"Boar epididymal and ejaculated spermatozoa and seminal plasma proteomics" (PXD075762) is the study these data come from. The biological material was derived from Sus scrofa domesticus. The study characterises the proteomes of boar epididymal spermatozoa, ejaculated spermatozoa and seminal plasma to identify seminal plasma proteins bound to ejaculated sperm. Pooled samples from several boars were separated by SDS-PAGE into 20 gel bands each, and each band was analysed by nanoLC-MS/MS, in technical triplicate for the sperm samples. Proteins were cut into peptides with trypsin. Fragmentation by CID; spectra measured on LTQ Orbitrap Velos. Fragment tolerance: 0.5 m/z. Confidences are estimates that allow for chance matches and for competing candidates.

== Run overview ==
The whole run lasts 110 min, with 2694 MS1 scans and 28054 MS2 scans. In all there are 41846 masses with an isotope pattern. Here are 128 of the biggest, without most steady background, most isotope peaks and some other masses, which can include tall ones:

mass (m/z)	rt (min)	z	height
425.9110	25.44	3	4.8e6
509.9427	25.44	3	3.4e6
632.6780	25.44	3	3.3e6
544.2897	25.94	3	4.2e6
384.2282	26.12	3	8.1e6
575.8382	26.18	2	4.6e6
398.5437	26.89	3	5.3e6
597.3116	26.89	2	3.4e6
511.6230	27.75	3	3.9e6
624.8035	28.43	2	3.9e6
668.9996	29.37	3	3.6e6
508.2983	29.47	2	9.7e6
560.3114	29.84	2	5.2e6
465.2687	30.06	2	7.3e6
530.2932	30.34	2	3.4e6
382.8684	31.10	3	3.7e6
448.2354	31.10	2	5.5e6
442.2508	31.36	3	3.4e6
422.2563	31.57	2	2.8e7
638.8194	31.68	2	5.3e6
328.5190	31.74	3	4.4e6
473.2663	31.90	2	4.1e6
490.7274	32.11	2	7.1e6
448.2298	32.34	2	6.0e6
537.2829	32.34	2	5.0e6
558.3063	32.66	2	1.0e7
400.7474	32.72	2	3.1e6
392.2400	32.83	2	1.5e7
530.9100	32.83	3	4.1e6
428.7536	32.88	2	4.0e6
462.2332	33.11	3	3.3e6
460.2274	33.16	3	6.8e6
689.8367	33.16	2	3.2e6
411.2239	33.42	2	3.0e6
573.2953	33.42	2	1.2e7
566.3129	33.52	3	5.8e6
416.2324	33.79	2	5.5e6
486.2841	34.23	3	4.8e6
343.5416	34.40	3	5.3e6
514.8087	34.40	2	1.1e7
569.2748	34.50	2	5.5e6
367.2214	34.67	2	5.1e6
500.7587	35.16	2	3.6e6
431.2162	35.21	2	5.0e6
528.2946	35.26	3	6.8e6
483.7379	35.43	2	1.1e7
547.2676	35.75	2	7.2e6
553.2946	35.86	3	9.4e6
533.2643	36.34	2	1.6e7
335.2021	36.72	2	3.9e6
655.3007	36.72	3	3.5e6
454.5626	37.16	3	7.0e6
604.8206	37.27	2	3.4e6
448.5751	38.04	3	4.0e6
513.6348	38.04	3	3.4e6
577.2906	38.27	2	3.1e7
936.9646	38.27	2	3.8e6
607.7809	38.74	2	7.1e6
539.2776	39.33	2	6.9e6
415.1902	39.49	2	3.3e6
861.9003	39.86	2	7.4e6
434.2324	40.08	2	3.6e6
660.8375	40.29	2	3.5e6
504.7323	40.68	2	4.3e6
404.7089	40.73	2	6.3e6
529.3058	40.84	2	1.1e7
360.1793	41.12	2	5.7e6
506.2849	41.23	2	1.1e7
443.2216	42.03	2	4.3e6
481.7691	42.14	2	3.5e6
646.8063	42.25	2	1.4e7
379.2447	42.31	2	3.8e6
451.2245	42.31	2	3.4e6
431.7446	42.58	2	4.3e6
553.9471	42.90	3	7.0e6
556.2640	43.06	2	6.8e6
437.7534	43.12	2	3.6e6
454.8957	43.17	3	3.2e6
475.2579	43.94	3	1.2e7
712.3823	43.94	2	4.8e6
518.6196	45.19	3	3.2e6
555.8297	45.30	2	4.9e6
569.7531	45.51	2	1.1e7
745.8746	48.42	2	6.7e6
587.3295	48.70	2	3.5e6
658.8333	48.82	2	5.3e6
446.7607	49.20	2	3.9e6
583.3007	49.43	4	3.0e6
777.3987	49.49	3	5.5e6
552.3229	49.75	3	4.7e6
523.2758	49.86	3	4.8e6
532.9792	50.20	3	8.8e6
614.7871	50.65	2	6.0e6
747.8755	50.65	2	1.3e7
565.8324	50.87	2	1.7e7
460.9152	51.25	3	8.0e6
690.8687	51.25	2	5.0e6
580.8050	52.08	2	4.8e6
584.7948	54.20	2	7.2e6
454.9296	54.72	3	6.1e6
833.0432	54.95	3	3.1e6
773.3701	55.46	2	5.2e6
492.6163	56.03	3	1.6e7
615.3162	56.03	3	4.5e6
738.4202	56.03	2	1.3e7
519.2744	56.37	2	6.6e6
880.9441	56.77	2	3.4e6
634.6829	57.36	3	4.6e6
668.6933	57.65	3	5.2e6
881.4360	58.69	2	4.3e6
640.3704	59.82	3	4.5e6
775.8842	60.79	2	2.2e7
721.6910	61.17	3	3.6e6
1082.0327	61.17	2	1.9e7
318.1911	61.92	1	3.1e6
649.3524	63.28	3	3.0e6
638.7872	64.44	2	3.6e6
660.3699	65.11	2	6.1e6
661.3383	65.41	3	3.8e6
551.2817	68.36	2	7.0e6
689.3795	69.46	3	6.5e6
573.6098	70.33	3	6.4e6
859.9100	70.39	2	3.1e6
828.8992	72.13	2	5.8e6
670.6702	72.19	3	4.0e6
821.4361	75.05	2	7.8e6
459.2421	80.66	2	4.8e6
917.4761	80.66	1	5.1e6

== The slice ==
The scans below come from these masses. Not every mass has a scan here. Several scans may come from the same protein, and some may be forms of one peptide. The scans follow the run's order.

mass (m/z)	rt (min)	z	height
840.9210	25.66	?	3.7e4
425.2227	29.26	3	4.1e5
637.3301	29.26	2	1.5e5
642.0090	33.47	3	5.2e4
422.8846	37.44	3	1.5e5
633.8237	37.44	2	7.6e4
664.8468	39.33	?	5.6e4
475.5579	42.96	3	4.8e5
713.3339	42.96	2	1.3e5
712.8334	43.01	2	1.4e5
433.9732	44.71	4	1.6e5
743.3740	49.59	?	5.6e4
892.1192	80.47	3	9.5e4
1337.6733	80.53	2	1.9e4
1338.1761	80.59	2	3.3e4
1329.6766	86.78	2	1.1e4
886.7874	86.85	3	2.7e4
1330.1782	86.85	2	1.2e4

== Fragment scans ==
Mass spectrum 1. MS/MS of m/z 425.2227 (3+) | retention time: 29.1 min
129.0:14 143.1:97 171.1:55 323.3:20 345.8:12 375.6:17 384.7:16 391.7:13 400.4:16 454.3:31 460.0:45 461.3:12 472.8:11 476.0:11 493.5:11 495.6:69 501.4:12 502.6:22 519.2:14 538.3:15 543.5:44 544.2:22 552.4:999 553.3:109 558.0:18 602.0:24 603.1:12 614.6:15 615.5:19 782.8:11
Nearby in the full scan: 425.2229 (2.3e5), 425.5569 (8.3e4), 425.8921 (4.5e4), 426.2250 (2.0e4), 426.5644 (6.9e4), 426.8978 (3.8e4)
Sequences that fit:
#1 AVNAHVDLGYSK, secure
Source protein: Nipsnap homolog 3B (NIPSNAP3A, F1SP56)
What each peak is:
* 143.1 = a2
* 171.1 = b2
* 454.3 = y4
* 460.0 = y8++
* 495.6 = y9++
* 543.5 = y10-H2O++
* 552.4 = y10++
* 602.0 = y11++

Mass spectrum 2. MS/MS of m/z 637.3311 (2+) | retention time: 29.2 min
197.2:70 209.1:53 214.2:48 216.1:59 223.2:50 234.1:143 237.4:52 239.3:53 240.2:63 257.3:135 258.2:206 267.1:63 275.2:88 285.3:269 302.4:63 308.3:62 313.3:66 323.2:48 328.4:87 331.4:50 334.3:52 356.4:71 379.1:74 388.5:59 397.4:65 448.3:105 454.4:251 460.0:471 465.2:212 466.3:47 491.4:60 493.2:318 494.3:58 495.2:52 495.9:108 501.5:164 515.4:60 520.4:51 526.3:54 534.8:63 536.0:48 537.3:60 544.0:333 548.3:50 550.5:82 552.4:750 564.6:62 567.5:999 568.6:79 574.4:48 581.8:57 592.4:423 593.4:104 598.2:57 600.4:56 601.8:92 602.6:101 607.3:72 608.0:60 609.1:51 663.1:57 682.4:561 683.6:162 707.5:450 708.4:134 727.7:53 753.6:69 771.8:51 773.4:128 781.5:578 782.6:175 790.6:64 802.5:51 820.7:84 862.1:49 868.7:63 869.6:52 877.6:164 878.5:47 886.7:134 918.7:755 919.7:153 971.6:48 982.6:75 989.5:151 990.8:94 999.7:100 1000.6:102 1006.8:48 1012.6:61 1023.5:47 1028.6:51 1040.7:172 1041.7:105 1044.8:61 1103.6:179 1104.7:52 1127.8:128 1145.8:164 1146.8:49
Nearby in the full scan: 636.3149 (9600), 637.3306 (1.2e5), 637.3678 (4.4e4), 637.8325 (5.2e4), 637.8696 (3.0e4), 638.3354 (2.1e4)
The same neutral mass as scan 1, at another charge and at about the same time. Recurring here: that scan's y4, y8++ and y10++.
Sequences that fit:
#1 AVNAHVDLGYSK, secure
Source protein: Nipsnap homolog 3B (NIPSNAP3A, F1SP56)
What each peak is:
* 234.1 = y2
* 257.3 = a3
* 285.3 = b3
* 328.4 = a4
* 356.4 = b4
* 397.4 = y3
* 454.4 = y4
* 460.0 = y8++
* 493.2 = b5
* 494.3 = b5 isotope
* 550.5 = y5-NH3
* 552.4 = y10++
* 567.5 = y5
* 568.6 = y5 isotope
* 574.4 = b6-H2O
* 592.4 = b6
* 593.4 = b6 isotope
* 682.4 = y6
* 683.6 = y6 isotope
* 707.5 = b7
* 708.4 = b7 isotope
* 781.5 = y7
* 782.6 = y7 isotope
* 802.5 = b8-H2O
* 820.7 = b8
* 877.6 = b9
* 878.5 = b9 isotope
* 918.7 = y8
* 919.7 = y8 isotope
* 971.6 = y9-H2O
* 989.5 = y9
* 1012.6 = a10
* 1023.5 = b10-NH3
* 1040.7 = b10
* 1041.7 = b10 isotope
* 1103.6 = y10
* 1104.7 = y10 isotope
* 1127.8 = b11

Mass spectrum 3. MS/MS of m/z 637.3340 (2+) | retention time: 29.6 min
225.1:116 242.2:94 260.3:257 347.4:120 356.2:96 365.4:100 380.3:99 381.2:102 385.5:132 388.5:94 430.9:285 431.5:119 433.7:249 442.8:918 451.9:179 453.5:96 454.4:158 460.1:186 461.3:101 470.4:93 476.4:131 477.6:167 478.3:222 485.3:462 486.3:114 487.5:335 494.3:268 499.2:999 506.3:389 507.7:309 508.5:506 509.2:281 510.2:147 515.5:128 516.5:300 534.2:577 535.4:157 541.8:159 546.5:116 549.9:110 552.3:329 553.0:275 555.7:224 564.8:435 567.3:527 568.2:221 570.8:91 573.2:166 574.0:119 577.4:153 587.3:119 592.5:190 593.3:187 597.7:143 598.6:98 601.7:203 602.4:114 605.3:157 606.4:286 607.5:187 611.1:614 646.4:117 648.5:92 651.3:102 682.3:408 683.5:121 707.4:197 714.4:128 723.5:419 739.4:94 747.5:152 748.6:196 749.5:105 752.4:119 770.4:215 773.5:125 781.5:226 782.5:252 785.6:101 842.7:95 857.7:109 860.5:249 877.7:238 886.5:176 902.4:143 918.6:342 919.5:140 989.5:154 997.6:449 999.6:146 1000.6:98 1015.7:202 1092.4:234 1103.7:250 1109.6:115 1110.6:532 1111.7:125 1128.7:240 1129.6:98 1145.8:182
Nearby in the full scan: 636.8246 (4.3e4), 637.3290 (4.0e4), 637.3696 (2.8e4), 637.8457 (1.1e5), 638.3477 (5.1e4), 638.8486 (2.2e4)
The same precursor as scan 2 and at about the same time. Shared peaks include that scan's y4, y5, y6, y7, y8, y9, y10 and y10++.
Sequences that fit:
#1 AVNAHVDLGYSK, probable
Source protein: Nipsnap homolog 3B (NIPSNAP3A, F1SP56)
What each peak is:
* 356.2 = b4
* 454.4 = y4
* 552.3 = y10++
* 567.3 = y5
* 568.2 = y5 isotope
* 682.3 = y6
* 683.5 = y6 isotope
* 707.4 = b7
* 781.5 = y7
* 918.6 = y8
* 919.5 = y8 isotope
* 989.5 = y9
* 1103.7 = y10

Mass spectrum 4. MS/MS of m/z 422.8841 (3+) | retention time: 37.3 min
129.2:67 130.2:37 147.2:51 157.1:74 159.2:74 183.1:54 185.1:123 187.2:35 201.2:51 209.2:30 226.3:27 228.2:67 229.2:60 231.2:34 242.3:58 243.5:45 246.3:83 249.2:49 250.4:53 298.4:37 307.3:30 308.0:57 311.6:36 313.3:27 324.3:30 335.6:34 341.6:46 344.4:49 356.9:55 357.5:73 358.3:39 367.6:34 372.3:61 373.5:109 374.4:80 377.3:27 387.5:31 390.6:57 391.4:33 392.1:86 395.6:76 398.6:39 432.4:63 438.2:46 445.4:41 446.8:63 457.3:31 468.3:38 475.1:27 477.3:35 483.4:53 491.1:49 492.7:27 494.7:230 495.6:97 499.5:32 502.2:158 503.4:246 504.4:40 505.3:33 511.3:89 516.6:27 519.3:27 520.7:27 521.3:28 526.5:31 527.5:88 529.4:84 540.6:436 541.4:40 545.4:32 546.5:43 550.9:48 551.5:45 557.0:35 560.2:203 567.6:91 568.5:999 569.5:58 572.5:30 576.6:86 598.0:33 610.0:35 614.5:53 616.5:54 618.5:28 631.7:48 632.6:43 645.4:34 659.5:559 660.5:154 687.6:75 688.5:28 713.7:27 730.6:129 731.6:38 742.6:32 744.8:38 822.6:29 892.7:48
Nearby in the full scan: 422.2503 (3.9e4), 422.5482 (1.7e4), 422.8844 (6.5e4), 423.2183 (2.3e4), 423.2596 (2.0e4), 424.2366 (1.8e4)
Sequences that fit:
#1 MNEFLEEVKK, secure
Source protein: Nipsnap homolog 3B (NIPSNAP3A, F1SP56)
What each peak is:
* 147.2 = y1
* 246.3 = b2
* 373.5 = y6++
* 503.4 = y4
* 504.4 = y4 isotope
* 511.3 = y8++
* 568.5 = y9++
* 892.7 = y7

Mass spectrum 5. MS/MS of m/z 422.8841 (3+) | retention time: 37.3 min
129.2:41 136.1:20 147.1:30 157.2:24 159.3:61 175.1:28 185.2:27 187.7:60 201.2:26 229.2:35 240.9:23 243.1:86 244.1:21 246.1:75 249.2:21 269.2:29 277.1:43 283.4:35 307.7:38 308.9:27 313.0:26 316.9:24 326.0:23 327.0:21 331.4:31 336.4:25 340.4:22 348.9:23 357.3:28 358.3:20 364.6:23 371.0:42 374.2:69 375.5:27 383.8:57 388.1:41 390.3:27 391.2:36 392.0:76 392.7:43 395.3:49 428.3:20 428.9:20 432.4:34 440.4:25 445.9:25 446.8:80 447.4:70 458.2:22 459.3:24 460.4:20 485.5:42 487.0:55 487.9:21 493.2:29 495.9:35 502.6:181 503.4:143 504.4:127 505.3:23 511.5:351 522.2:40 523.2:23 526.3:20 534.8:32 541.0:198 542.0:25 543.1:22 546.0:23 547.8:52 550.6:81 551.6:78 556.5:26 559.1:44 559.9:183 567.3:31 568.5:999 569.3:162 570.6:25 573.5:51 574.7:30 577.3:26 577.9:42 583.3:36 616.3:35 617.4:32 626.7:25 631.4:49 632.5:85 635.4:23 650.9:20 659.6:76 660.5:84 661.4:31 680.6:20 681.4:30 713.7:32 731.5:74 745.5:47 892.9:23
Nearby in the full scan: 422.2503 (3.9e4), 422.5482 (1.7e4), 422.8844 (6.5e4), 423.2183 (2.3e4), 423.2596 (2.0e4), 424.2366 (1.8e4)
The same precursor as scan 4 and at about the same time. Recurring here: scan 4's b2, y1, y8++ and y9++.
Sequences that fit:
#1 MNEFLEEVKK, secure
Source protein: Nipsnap homolog 3B (NIPSNAP3A, F1SP56)
What each peak is:
* 147.1 = y1
* 246.1 = b2
* 502.6 = y8-H2O++
* 511.5 = y8++
* 522.2 = b4
* 568.5 = y9++
* 632.5 = y5
* 635.4 = b5
* 745.5 = y6

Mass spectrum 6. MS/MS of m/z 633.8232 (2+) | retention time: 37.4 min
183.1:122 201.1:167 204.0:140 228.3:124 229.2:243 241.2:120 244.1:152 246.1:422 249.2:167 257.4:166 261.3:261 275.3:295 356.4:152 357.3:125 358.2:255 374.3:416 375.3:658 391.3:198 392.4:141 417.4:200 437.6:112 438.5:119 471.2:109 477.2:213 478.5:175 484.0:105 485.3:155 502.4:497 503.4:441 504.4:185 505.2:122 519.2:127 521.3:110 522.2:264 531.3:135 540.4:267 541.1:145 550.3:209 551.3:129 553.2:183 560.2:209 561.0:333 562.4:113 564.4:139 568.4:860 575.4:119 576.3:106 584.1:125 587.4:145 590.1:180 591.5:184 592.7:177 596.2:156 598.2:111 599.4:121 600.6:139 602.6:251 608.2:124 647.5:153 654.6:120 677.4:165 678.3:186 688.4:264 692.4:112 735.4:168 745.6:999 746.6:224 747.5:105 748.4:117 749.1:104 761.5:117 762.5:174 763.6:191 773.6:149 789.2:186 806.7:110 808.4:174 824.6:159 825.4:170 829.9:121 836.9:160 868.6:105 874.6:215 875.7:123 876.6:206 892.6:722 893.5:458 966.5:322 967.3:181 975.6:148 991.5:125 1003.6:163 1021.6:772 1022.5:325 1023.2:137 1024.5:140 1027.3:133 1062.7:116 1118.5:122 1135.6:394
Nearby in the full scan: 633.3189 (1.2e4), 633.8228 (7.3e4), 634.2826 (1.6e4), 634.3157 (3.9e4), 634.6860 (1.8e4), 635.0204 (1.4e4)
The same neutral mass as scan 4, at another charge and at about the same time. The peaks in common include scan 4's b2, y7 and y9++.
Sequences that fit:
#1 MNEFLEEVKK, secure
Source protein: Nipsnap homolog 3B (NIPSNAP3A, F1SP56)
What each peak is:
* 228.3 = b2-H2O
* 229.2 = b2-NH3
* 246.1 = b2
* 275.3 = y2
* 358.2 = b3-NH3
* 374.3 = y3
* 375.3 = b3
* 522.2 = b4
* 561.0 = b9++
* 568.4 = y9++
* 745.6 = y6
* 746.6 = y6 isotope
* 892.6 = y7
* 975.6 = b8-NH3
* 1021.6 = y8
* 1022.5 = y8 isotope
* 1135.6 = y9

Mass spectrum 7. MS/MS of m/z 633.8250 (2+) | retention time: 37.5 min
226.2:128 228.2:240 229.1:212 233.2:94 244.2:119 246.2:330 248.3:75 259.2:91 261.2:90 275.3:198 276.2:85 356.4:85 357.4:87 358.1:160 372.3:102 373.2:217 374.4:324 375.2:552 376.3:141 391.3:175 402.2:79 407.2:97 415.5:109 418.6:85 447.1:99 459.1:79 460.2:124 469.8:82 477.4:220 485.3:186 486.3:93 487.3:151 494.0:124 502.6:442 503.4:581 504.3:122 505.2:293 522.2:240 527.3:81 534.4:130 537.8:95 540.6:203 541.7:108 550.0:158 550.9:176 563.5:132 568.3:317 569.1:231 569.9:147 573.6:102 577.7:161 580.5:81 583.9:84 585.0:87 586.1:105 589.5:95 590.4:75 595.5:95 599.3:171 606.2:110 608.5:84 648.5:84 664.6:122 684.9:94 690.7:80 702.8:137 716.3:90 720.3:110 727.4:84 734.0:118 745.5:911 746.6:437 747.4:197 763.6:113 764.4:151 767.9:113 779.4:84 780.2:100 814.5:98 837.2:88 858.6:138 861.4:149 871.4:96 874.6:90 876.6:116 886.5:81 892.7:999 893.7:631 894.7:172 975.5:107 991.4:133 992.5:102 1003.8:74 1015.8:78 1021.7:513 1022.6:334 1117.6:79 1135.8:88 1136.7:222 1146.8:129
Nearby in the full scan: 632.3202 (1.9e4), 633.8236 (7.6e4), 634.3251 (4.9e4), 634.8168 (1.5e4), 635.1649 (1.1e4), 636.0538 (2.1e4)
The same precursor as scan 6 and at about the same time. Shared peaks include that scan's b4, y2, y3, y6, y7, y8, y9 and y9++.
Sequences that fit:
#1 MNEFLEEVKK, secure
Source protein: Nipsnap homolog 3B (NIPSNAP3A, F1SP56)
What each peak is:
* 228.2 = b2-H2O
* 246.2 = b2
* 275.3 = y2
* 357.4 = y3-NH3
* 358.1 = b3-NH3
* 374.4 = y3
* 375.2 = b3
* 376.3 = b3 isotope
* 503.4 = y4
* 505.2 = b4-NH3
* 522.2 = b4
* 568.3 = y9++
* 745.5 = y6
* 746.6 = y6 isotope
* 764.4 = b6
* 874.6 = y7-H2O
* 892.7 = y7
* 893.7 = y7 isotope
* 975.5 = b8-NH3
* 1003.8 = y8-H2O
* 1021.7 = y8
* 1022.6 = y8 isotope
* 1117.6 = y9-H2O
* 1135.8 = y9

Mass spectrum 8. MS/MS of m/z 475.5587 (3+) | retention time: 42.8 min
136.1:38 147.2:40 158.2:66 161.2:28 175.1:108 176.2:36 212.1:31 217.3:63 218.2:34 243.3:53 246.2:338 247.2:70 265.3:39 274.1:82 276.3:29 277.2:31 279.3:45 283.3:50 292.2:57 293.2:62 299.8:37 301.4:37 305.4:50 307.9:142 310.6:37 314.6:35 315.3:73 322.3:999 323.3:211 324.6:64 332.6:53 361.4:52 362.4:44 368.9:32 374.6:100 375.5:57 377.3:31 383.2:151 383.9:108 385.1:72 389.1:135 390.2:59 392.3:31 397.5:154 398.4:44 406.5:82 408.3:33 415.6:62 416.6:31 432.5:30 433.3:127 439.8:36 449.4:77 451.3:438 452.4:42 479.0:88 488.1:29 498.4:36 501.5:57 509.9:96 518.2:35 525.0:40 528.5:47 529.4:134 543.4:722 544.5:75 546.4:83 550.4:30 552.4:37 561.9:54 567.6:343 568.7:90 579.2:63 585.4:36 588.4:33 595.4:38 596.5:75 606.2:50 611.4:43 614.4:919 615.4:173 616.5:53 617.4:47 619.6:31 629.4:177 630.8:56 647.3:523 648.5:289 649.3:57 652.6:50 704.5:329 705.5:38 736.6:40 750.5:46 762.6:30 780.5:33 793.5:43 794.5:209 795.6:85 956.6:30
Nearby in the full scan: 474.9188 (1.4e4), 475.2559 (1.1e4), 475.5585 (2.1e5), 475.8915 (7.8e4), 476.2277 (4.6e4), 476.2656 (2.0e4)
Sequences that fit:
#1 QYDRTFYEFR, secure
Source protein: Nipsnap homolog 3B (NIPSNAP3A, F1SP56)
What each peak is:
* 136.1 = imm. Y
* 175.1 = y1
* 274.1 = b2-H2O
* 292.2 = b2
* 307.9 = y4++
* 322.3 = y2
* 389.1 = b3-H2O
* 397.5 = b6-H2O++
* 406.5 = b6++
* 433.3 = y3-H2O or y9+++
* 451.3 = y3
* 452.4 = y3 isotope
* 479.0 = b7-H2O++
* 509.9 = y7++
* 543.4 = b8-H2O++
* 546.4 = b4-NH3
* 567.6 = y8++
* 614.4 = y4
* 615.4 = y4 isotope

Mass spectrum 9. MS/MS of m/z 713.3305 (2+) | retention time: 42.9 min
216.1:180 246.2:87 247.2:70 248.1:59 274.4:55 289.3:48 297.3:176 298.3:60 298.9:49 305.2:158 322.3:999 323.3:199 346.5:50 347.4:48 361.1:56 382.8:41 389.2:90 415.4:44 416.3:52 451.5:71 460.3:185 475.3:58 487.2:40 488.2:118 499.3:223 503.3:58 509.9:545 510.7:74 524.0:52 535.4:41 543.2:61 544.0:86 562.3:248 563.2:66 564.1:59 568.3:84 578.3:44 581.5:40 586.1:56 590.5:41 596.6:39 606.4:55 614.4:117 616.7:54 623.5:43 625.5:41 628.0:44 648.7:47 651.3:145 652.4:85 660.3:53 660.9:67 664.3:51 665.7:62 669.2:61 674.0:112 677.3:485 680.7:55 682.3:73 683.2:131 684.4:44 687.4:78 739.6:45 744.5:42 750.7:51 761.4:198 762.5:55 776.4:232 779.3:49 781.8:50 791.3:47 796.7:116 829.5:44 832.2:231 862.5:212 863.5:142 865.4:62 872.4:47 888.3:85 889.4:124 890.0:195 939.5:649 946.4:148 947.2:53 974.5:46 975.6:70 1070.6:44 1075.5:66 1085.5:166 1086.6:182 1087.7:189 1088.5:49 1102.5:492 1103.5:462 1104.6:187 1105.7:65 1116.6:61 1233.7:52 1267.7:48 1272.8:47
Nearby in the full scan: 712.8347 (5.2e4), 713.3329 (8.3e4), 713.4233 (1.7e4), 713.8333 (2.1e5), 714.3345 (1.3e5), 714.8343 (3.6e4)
Sequences that fit:
#1 QYDRTFYEFR at M+1, probable
Source protein: Nipsnap homolog 3B (NIPSNAP3A, F1SP56)
What each peak is:
* 305.2 = y2-NH3
* 322.3 = y2
* 389.2 = b3-H2O
* 509.9 = y7++
* 535.4 = a4
* 614.4 = y4
* 664.3 = b5
* 761.4 = y5
* 762.5 = y5 isotope
* 862.5 = y6
* 863.5 = y6 isotope
* 974.5 = b7
* 1085.5 = b8-H2O
* 1086.6 = b8-NH3
* 1116.6 = y8-NH3
* 1233.7 = b9-NH3

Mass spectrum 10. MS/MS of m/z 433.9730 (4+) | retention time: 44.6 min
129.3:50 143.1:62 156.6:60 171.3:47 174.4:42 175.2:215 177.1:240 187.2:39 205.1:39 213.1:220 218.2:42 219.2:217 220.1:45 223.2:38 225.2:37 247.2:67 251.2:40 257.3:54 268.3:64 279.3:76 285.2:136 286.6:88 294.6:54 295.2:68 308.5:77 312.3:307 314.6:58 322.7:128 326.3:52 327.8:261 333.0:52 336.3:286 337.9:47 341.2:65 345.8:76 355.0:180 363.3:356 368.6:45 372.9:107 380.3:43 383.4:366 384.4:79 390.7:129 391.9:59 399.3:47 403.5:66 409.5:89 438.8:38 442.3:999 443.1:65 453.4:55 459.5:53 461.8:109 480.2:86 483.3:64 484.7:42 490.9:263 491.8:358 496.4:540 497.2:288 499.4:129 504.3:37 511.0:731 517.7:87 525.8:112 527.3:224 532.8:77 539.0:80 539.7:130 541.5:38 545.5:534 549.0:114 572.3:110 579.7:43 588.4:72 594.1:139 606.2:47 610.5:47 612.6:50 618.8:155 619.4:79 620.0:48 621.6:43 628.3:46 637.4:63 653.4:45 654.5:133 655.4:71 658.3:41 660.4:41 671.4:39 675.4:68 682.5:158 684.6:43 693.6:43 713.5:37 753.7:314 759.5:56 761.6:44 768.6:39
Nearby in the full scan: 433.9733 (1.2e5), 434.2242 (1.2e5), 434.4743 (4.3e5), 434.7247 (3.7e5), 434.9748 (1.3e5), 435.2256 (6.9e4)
Sequences that fit:
#1 VFHIWKYDNFAHR, secure
Source protein: Nipsnap homolog 3B (NIPSNAP3A, F1SP56)
What each peak is:
* 175.2 = y1
* 219.2 = a2
* 247.2 = b2
* 312.3 = y2
* 383.4 = y3
* 461.8 = y7++
* 496.4 = y11+++
* 525.8 = y8++
* 545.5 = b8++ or y12+++
* 618.8 = y9++
* 759.5 = y6

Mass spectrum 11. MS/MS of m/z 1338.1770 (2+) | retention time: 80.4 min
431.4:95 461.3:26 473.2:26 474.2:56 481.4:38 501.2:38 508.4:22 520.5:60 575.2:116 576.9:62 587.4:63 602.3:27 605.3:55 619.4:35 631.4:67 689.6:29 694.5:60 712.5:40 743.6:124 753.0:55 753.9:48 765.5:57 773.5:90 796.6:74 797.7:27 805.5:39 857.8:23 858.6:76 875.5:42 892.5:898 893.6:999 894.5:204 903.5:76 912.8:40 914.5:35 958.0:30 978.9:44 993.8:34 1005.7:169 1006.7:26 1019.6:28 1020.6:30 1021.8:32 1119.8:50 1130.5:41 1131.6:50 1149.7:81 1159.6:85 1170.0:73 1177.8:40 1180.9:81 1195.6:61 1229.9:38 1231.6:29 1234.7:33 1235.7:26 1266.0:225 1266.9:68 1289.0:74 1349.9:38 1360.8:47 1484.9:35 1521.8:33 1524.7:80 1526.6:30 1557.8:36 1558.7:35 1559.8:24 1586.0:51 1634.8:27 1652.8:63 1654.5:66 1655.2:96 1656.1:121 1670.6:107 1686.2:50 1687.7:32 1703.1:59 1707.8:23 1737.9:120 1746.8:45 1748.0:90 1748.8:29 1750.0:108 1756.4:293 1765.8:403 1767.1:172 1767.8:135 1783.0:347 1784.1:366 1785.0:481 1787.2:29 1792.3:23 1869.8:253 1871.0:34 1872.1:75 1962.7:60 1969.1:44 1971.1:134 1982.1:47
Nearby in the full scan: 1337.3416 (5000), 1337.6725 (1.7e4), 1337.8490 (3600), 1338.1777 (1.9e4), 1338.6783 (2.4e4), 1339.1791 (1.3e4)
Sequences that fit:
#1 ESVN(deam)YLVSQQNM(ox)FLIPTSYSPLK, uncertain
Source protein: Nipsnap homolog 3B (NIPSNAP3A, F1SP56), if the peptide is right
What each peak is:
* 431.4 = b4
* 689.6 = b6-H2O
* 694.5 = y6
* 892.5 = y8
* 893.6 = b8
* 894.5 = b8 isotope
* 993.8 = a9
* 1005.7 = y9
* 1006.7 = y9 isotope
* 1021.8 = b9
* 1131.6 = b10-H2O
* 1149.7 = b10
* 1180.9 = y20++
* 1266.0 = y11
* 1266.9 = y11 isotope
* 1557.8 = b13
* 1558.7 = b13 isotope
* 1652.8 = b14-H2O
* 1655.2 = y14
* 1656.1 = y14 isotope
* 1767.1 = b15-NH3
* 1783.0 = y15
* 1869.8 = y16
* 1871.0 = y16 isotope
* 1969.1 = y17
* 1982.1 = b17

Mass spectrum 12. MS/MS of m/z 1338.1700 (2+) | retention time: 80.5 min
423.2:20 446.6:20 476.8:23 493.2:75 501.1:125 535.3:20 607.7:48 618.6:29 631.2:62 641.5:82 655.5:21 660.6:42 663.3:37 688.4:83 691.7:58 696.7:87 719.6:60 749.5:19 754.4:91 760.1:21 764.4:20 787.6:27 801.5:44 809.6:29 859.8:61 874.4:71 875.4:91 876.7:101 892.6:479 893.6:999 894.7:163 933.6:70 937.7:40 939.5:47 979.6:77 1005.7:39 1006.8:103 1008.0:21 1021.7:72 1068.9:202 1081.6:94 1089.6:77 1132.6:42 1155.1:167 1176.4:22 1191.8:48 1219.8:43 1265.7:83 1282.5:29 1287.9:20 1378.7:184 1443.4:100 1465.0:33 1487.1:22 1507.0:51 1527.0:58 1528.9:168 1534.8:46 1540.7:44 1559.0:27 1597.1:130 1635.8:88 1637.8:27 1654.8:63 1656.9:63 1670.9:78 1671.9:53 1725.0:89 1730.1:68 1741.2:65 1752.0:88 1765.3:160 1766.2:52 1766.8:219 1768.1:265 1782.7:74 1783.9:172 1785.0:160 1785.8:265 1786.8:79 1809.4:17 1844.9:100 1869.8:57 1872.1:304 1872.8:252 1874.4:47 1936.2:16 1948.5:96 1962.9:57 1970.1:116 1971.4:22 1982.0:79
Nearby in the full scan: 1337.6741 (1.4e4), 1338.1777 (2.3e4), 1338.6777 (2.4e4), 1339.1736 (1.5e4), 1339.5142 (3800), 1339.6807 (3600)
Sequences that fit:
#1 ESVN(deam)YLVSQQNM(ox)FLIPTSYSPLK, uncertain
Source protein: Nipsnap homolog 3B (NIPSNAP3A, F1SP56), if the peptide is right
What each peak is:
* 875.4 = b8-H2O or y8-NH3
* 892.6 = y8
* 893.6 = b8
* 894.7 = b8 isotope
* 1005.7 = y9
* 1021.7 = b9
* 1132.6 = b10-NH3
* 1265.7 = y11
* 1527.0 = y13
* 1540.7 = b13-NH3
* 1654.8 = y14
* 1670.9 = b14
* 1671.9 = b14 isotope
* 1766.8 = b15-NH3
* 1783.9 = b15
* 1785.0 = b15 isotope
* 1982.0 = b17

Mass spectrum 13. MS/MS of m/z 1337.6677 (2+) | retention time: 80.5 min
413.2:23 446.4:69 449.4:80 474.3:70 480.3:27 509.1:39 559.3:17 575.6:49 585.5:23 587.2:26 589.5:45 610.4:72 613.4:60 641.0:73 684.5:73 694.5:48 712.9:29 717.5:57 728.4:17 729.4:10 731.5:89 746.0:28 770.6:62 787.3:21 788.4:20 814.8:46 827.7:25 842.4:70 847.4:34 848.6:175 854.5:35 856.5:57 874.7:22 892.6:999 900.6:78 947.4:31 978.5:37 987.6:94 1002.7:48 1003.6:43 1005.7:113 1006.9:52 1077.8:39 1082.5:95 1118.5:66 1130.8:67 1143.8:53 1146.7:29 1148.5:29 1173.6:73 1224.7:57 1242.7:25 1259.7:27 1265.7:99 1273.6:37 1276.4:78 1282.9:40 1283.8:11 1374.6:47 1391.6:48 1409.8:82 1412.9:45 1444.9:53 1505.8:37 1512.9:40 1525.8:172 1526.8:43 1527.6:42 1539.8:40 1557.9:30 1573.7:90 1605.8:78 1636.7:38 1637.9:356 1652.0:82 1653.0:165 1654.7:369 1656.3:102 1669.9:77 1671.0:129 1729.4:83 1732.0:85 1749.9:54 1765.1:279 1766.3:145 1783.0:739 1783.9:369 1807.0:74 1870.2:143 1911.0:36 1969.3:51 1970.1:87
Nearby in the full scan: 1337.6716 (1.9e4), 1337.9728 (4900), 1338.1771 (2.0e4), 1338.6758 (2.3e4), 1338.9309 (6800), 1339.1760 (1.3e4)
Sequences that fit:
#1 ESVNYLVSQQNM(ox)FLIPTSYSPLK, probable
Source protein: Nipsnap homolog 3B (NIPSNAP3A, F1SP56)
What each peak is:
* 413.2 = b4-NH3
* 589.5 = y5-H2O
* 694.5 = y6
* 892.6 = y8 or b8
* 987.6 = y9-H2O
* 1002.7 = b9-H2O
* 1005.7 = y9
* 1006.9 = y9 isotope
* 1130.8 = b10-H2O
* 1148.5 = b10
* 1265.7 = y11
* 1391.6 = b12-H2O
* 1409.8 = b12
* 1412.9 = y12
* 1539.8 = b13-NH3
* 1637.9 = y14-NH3
* 1652.0 = b14-H2O
* 1653.0 = b14-NH3
* 1654.7 = y14
* 1669.9 = b14
* 1765.1 = b15-H2O or y15-H2O
* 1783.0 = y15 or b15
* 1870.2 = y16
* 1969.3 = y17

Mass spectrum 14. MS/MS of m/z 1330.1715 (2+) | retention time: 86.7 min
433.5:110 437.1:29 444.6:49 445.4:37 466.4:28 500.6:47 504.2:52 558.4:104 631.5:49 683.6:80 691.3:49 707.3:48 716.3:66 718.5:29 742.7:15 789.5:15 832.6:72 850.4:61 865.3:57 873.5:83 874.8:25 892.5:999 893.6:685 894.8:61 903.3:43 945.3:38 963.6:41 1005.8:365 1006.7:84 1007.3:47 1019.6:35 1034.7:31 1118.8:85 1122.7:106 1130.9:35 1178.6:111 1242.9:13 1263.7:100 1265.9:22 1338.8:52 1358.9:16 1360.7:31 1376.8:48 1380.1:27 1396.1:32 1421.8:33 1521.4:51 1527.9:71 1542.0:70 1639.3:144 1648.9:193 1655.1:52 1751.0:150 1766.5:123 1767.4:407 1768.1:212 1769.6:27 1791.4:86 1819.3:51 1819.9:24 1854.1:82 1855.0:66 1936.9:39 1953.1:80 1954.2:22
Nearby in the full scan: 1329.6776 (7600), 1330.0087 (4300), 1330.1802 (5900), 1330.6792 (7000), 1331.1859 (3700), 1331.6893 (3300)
Compared with scan 13, the neutral mass is about 14.99 Da lighter. The peaks in common include that scan's y9. Moved by the same mass: that scan's b14 to 1655.1, y14 to 1639.3.
Sequences that fit:
#1 ESVN(deam)YLVSQQNMFLIPTSYSPLK, probable
Source protein: Nipsnap homolog 3B (NIPSNAP3A, F1SP56)
What each peak is:
* 444.6 = y4
* 707.3 = b6
* 789.5 = b7-NH3
* 892.5 = y8
* 1005.8 = y9
* 1006.7 = y9 isotope
* 1118.8 = y10
* 1263.7 = b11
* 1376.8 = b12-H2O
* 1542.0 = b13
* 1639.3 = y14
* 1655.1 = b14
* 1751.0 = b15-NH3
* 1767.4 = y15
* 1768.1 = b15
* 1854.1 = y16
* 1855.0 = y16 isotope
* 1953.1 = y17
* 1954.2 = y17 isotope

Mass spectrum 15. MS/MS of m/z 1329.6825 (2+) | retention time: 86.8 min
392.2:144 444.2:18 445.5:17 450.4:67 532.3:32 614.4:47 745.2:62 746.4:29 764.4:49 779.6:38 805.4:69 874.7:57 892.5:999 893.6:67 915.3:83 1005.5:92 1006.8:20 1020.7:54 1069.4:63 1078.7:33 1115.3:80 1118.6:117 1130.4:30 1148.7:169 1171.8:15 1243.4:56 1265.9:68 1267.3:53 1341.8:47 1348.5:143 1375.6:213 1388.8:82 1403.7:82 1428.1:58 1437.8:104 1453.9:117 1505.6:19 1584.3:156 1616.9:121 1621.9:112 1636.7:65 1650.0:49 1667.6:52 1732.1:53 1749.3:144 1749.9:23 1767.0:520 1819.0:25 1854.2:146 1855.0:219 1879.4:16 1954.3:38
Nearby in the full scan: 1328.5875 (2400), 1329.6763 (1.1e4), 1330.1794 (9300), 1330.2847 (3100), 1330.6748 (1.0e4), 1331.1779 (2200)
Against scan 14, this peptide measures about 0.98 Da lighter. Shared peaks include that scan's y4, y9, y10, y15 and y16.
Sequences that fit:
#1 ESVNYLVSQQNMFLIPTSYSPLK, secure
Source protein: Nipsnap homolog 3B (NIPSNAP3A, F1SP56)
What each peak is:
* 444.2 = y4
* 805.4 = b7
* 892.5 = y8 or b8
* 1005.5 = y9
* 1020.7 = b9
* 1115.3 = y19++
* 1118.6 = y10
* 1148.7 = b10
* 1265.9 = y11
* 1375.6 = b12-H2O
* 1621.9 = y14-NH3
* 1636.7 = b14-NH3
* 1767.0 = y15
* 1854.2 = y16

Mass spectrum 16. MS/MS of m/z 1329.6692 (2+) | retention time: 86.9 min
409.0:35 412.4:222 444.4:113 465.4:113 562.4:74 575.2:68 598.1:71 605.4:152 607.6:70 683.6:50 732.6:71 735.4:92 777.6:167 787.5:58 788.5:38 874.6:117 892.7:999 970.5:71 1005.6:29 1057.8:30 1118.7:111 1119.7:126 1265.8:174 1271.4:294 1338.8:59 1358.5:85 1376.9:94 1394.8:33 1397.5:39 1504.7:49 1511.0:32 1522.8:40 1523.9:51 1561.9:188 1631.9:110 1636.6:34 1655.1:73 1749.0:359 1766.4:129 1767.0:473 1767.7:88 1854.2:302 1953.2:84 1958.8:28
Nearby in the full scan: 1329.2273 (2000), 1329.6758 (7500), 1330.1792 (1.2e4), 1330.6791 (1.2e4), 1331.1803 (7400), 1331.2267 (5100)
Same precursor as scan 15 and at about the same time. Recurring here: that scan's y4, y9, y10, y11, y15 and y16.
Sequences that fit:
#1 ESVNYLVSQQNMFLIPTSYSPLK, probable
Source protein: Nipsnap homolog 3B (NIPSNAP3A, F1SP56)
What each peak is:
* 412.4 = b4-H2O
* 444.4 = y4
* 575.2 = b5-H2O
* 607.6 = y5
* 777.6 = a7 or y7-H2O
* 787.5 = b7-H2O
* 874.6 = b8-H2O or y8-H2O
* 892.7 = y8 or b8
* 1005.6 = y9
* 1118.7 = y10
* 1265.8 = y11
* 1511.0 = y13
* 1522.8 = b13-H2O
* 1523.9 = b13-NH3
* 1749.0 = b15-H2O
* 1767.0 = y15
* 1854.2 = y16
* 1953.2 = y17

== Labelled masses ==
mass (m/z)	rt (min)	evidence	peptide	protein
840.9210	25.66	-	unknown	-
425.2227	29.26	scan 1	AVNAHVDLGYSK	NIPSNAP3A
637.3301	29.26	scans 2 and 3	AVNAHVDLGYSK	NIPSNAP3A
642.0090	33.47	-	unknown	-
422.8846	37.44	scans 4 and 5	MNEFLEEVKK	NIPSNAP3A
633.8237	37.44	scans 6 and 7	MNEFLEEVKK	NIPSNAP3A
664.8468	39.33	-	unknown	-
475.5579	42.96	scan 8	QYDRTFYEFR	NIPSNAP3A
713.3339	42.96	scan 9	QYDRTFYEFR at M+1	NIPSNAP3A
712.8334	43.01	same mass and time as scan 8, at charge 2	QYDRTFYEFR	NIPSNAP3A
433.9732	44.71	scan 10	VFHIWKYDNFAHR	NIPSNAP3A
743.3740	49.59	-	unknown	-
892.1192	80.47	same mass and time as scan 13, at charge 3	ESVNYLVSQQNM(ox)FLIPTSYSPLK	NIPSNAP3A
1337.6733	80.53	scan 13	ESVNYLVSQQNM(ox)FLIPTSYSPLK	NIPSNAP3A
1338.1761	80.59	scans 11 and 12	ESVN(deam)YLVSQQNM(ox)FLIPTSYSPLK (uncertain)	NIPSNAP3A, if the peptide is right
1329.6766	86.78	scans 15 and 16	ESVNYLVSQQNMFLIPTSYSPLK	NIPSNAP3A
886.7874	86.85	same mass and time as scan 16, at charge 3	ESVNYLVSQQNMFLIPTSYSPLK	NIPSNAP3A
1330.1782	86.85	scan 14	ESVN(deam)YLVSQQNMFLIPTSYSPLK	NIPSNAP3A

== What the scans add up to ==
- Scans 1, 2, 3, 4, 5, 6, 7, 8, 9, 10, 13, 14, 15 and 16: 5 peptides of Nipsnap homolog 3B (NIPSNAP3A, F1SP56). These scans cover residues 31-40, 49-58, 84-96, 169-180 and 226-248 of its 248 residues. Scans 11 and 12 may belong here too.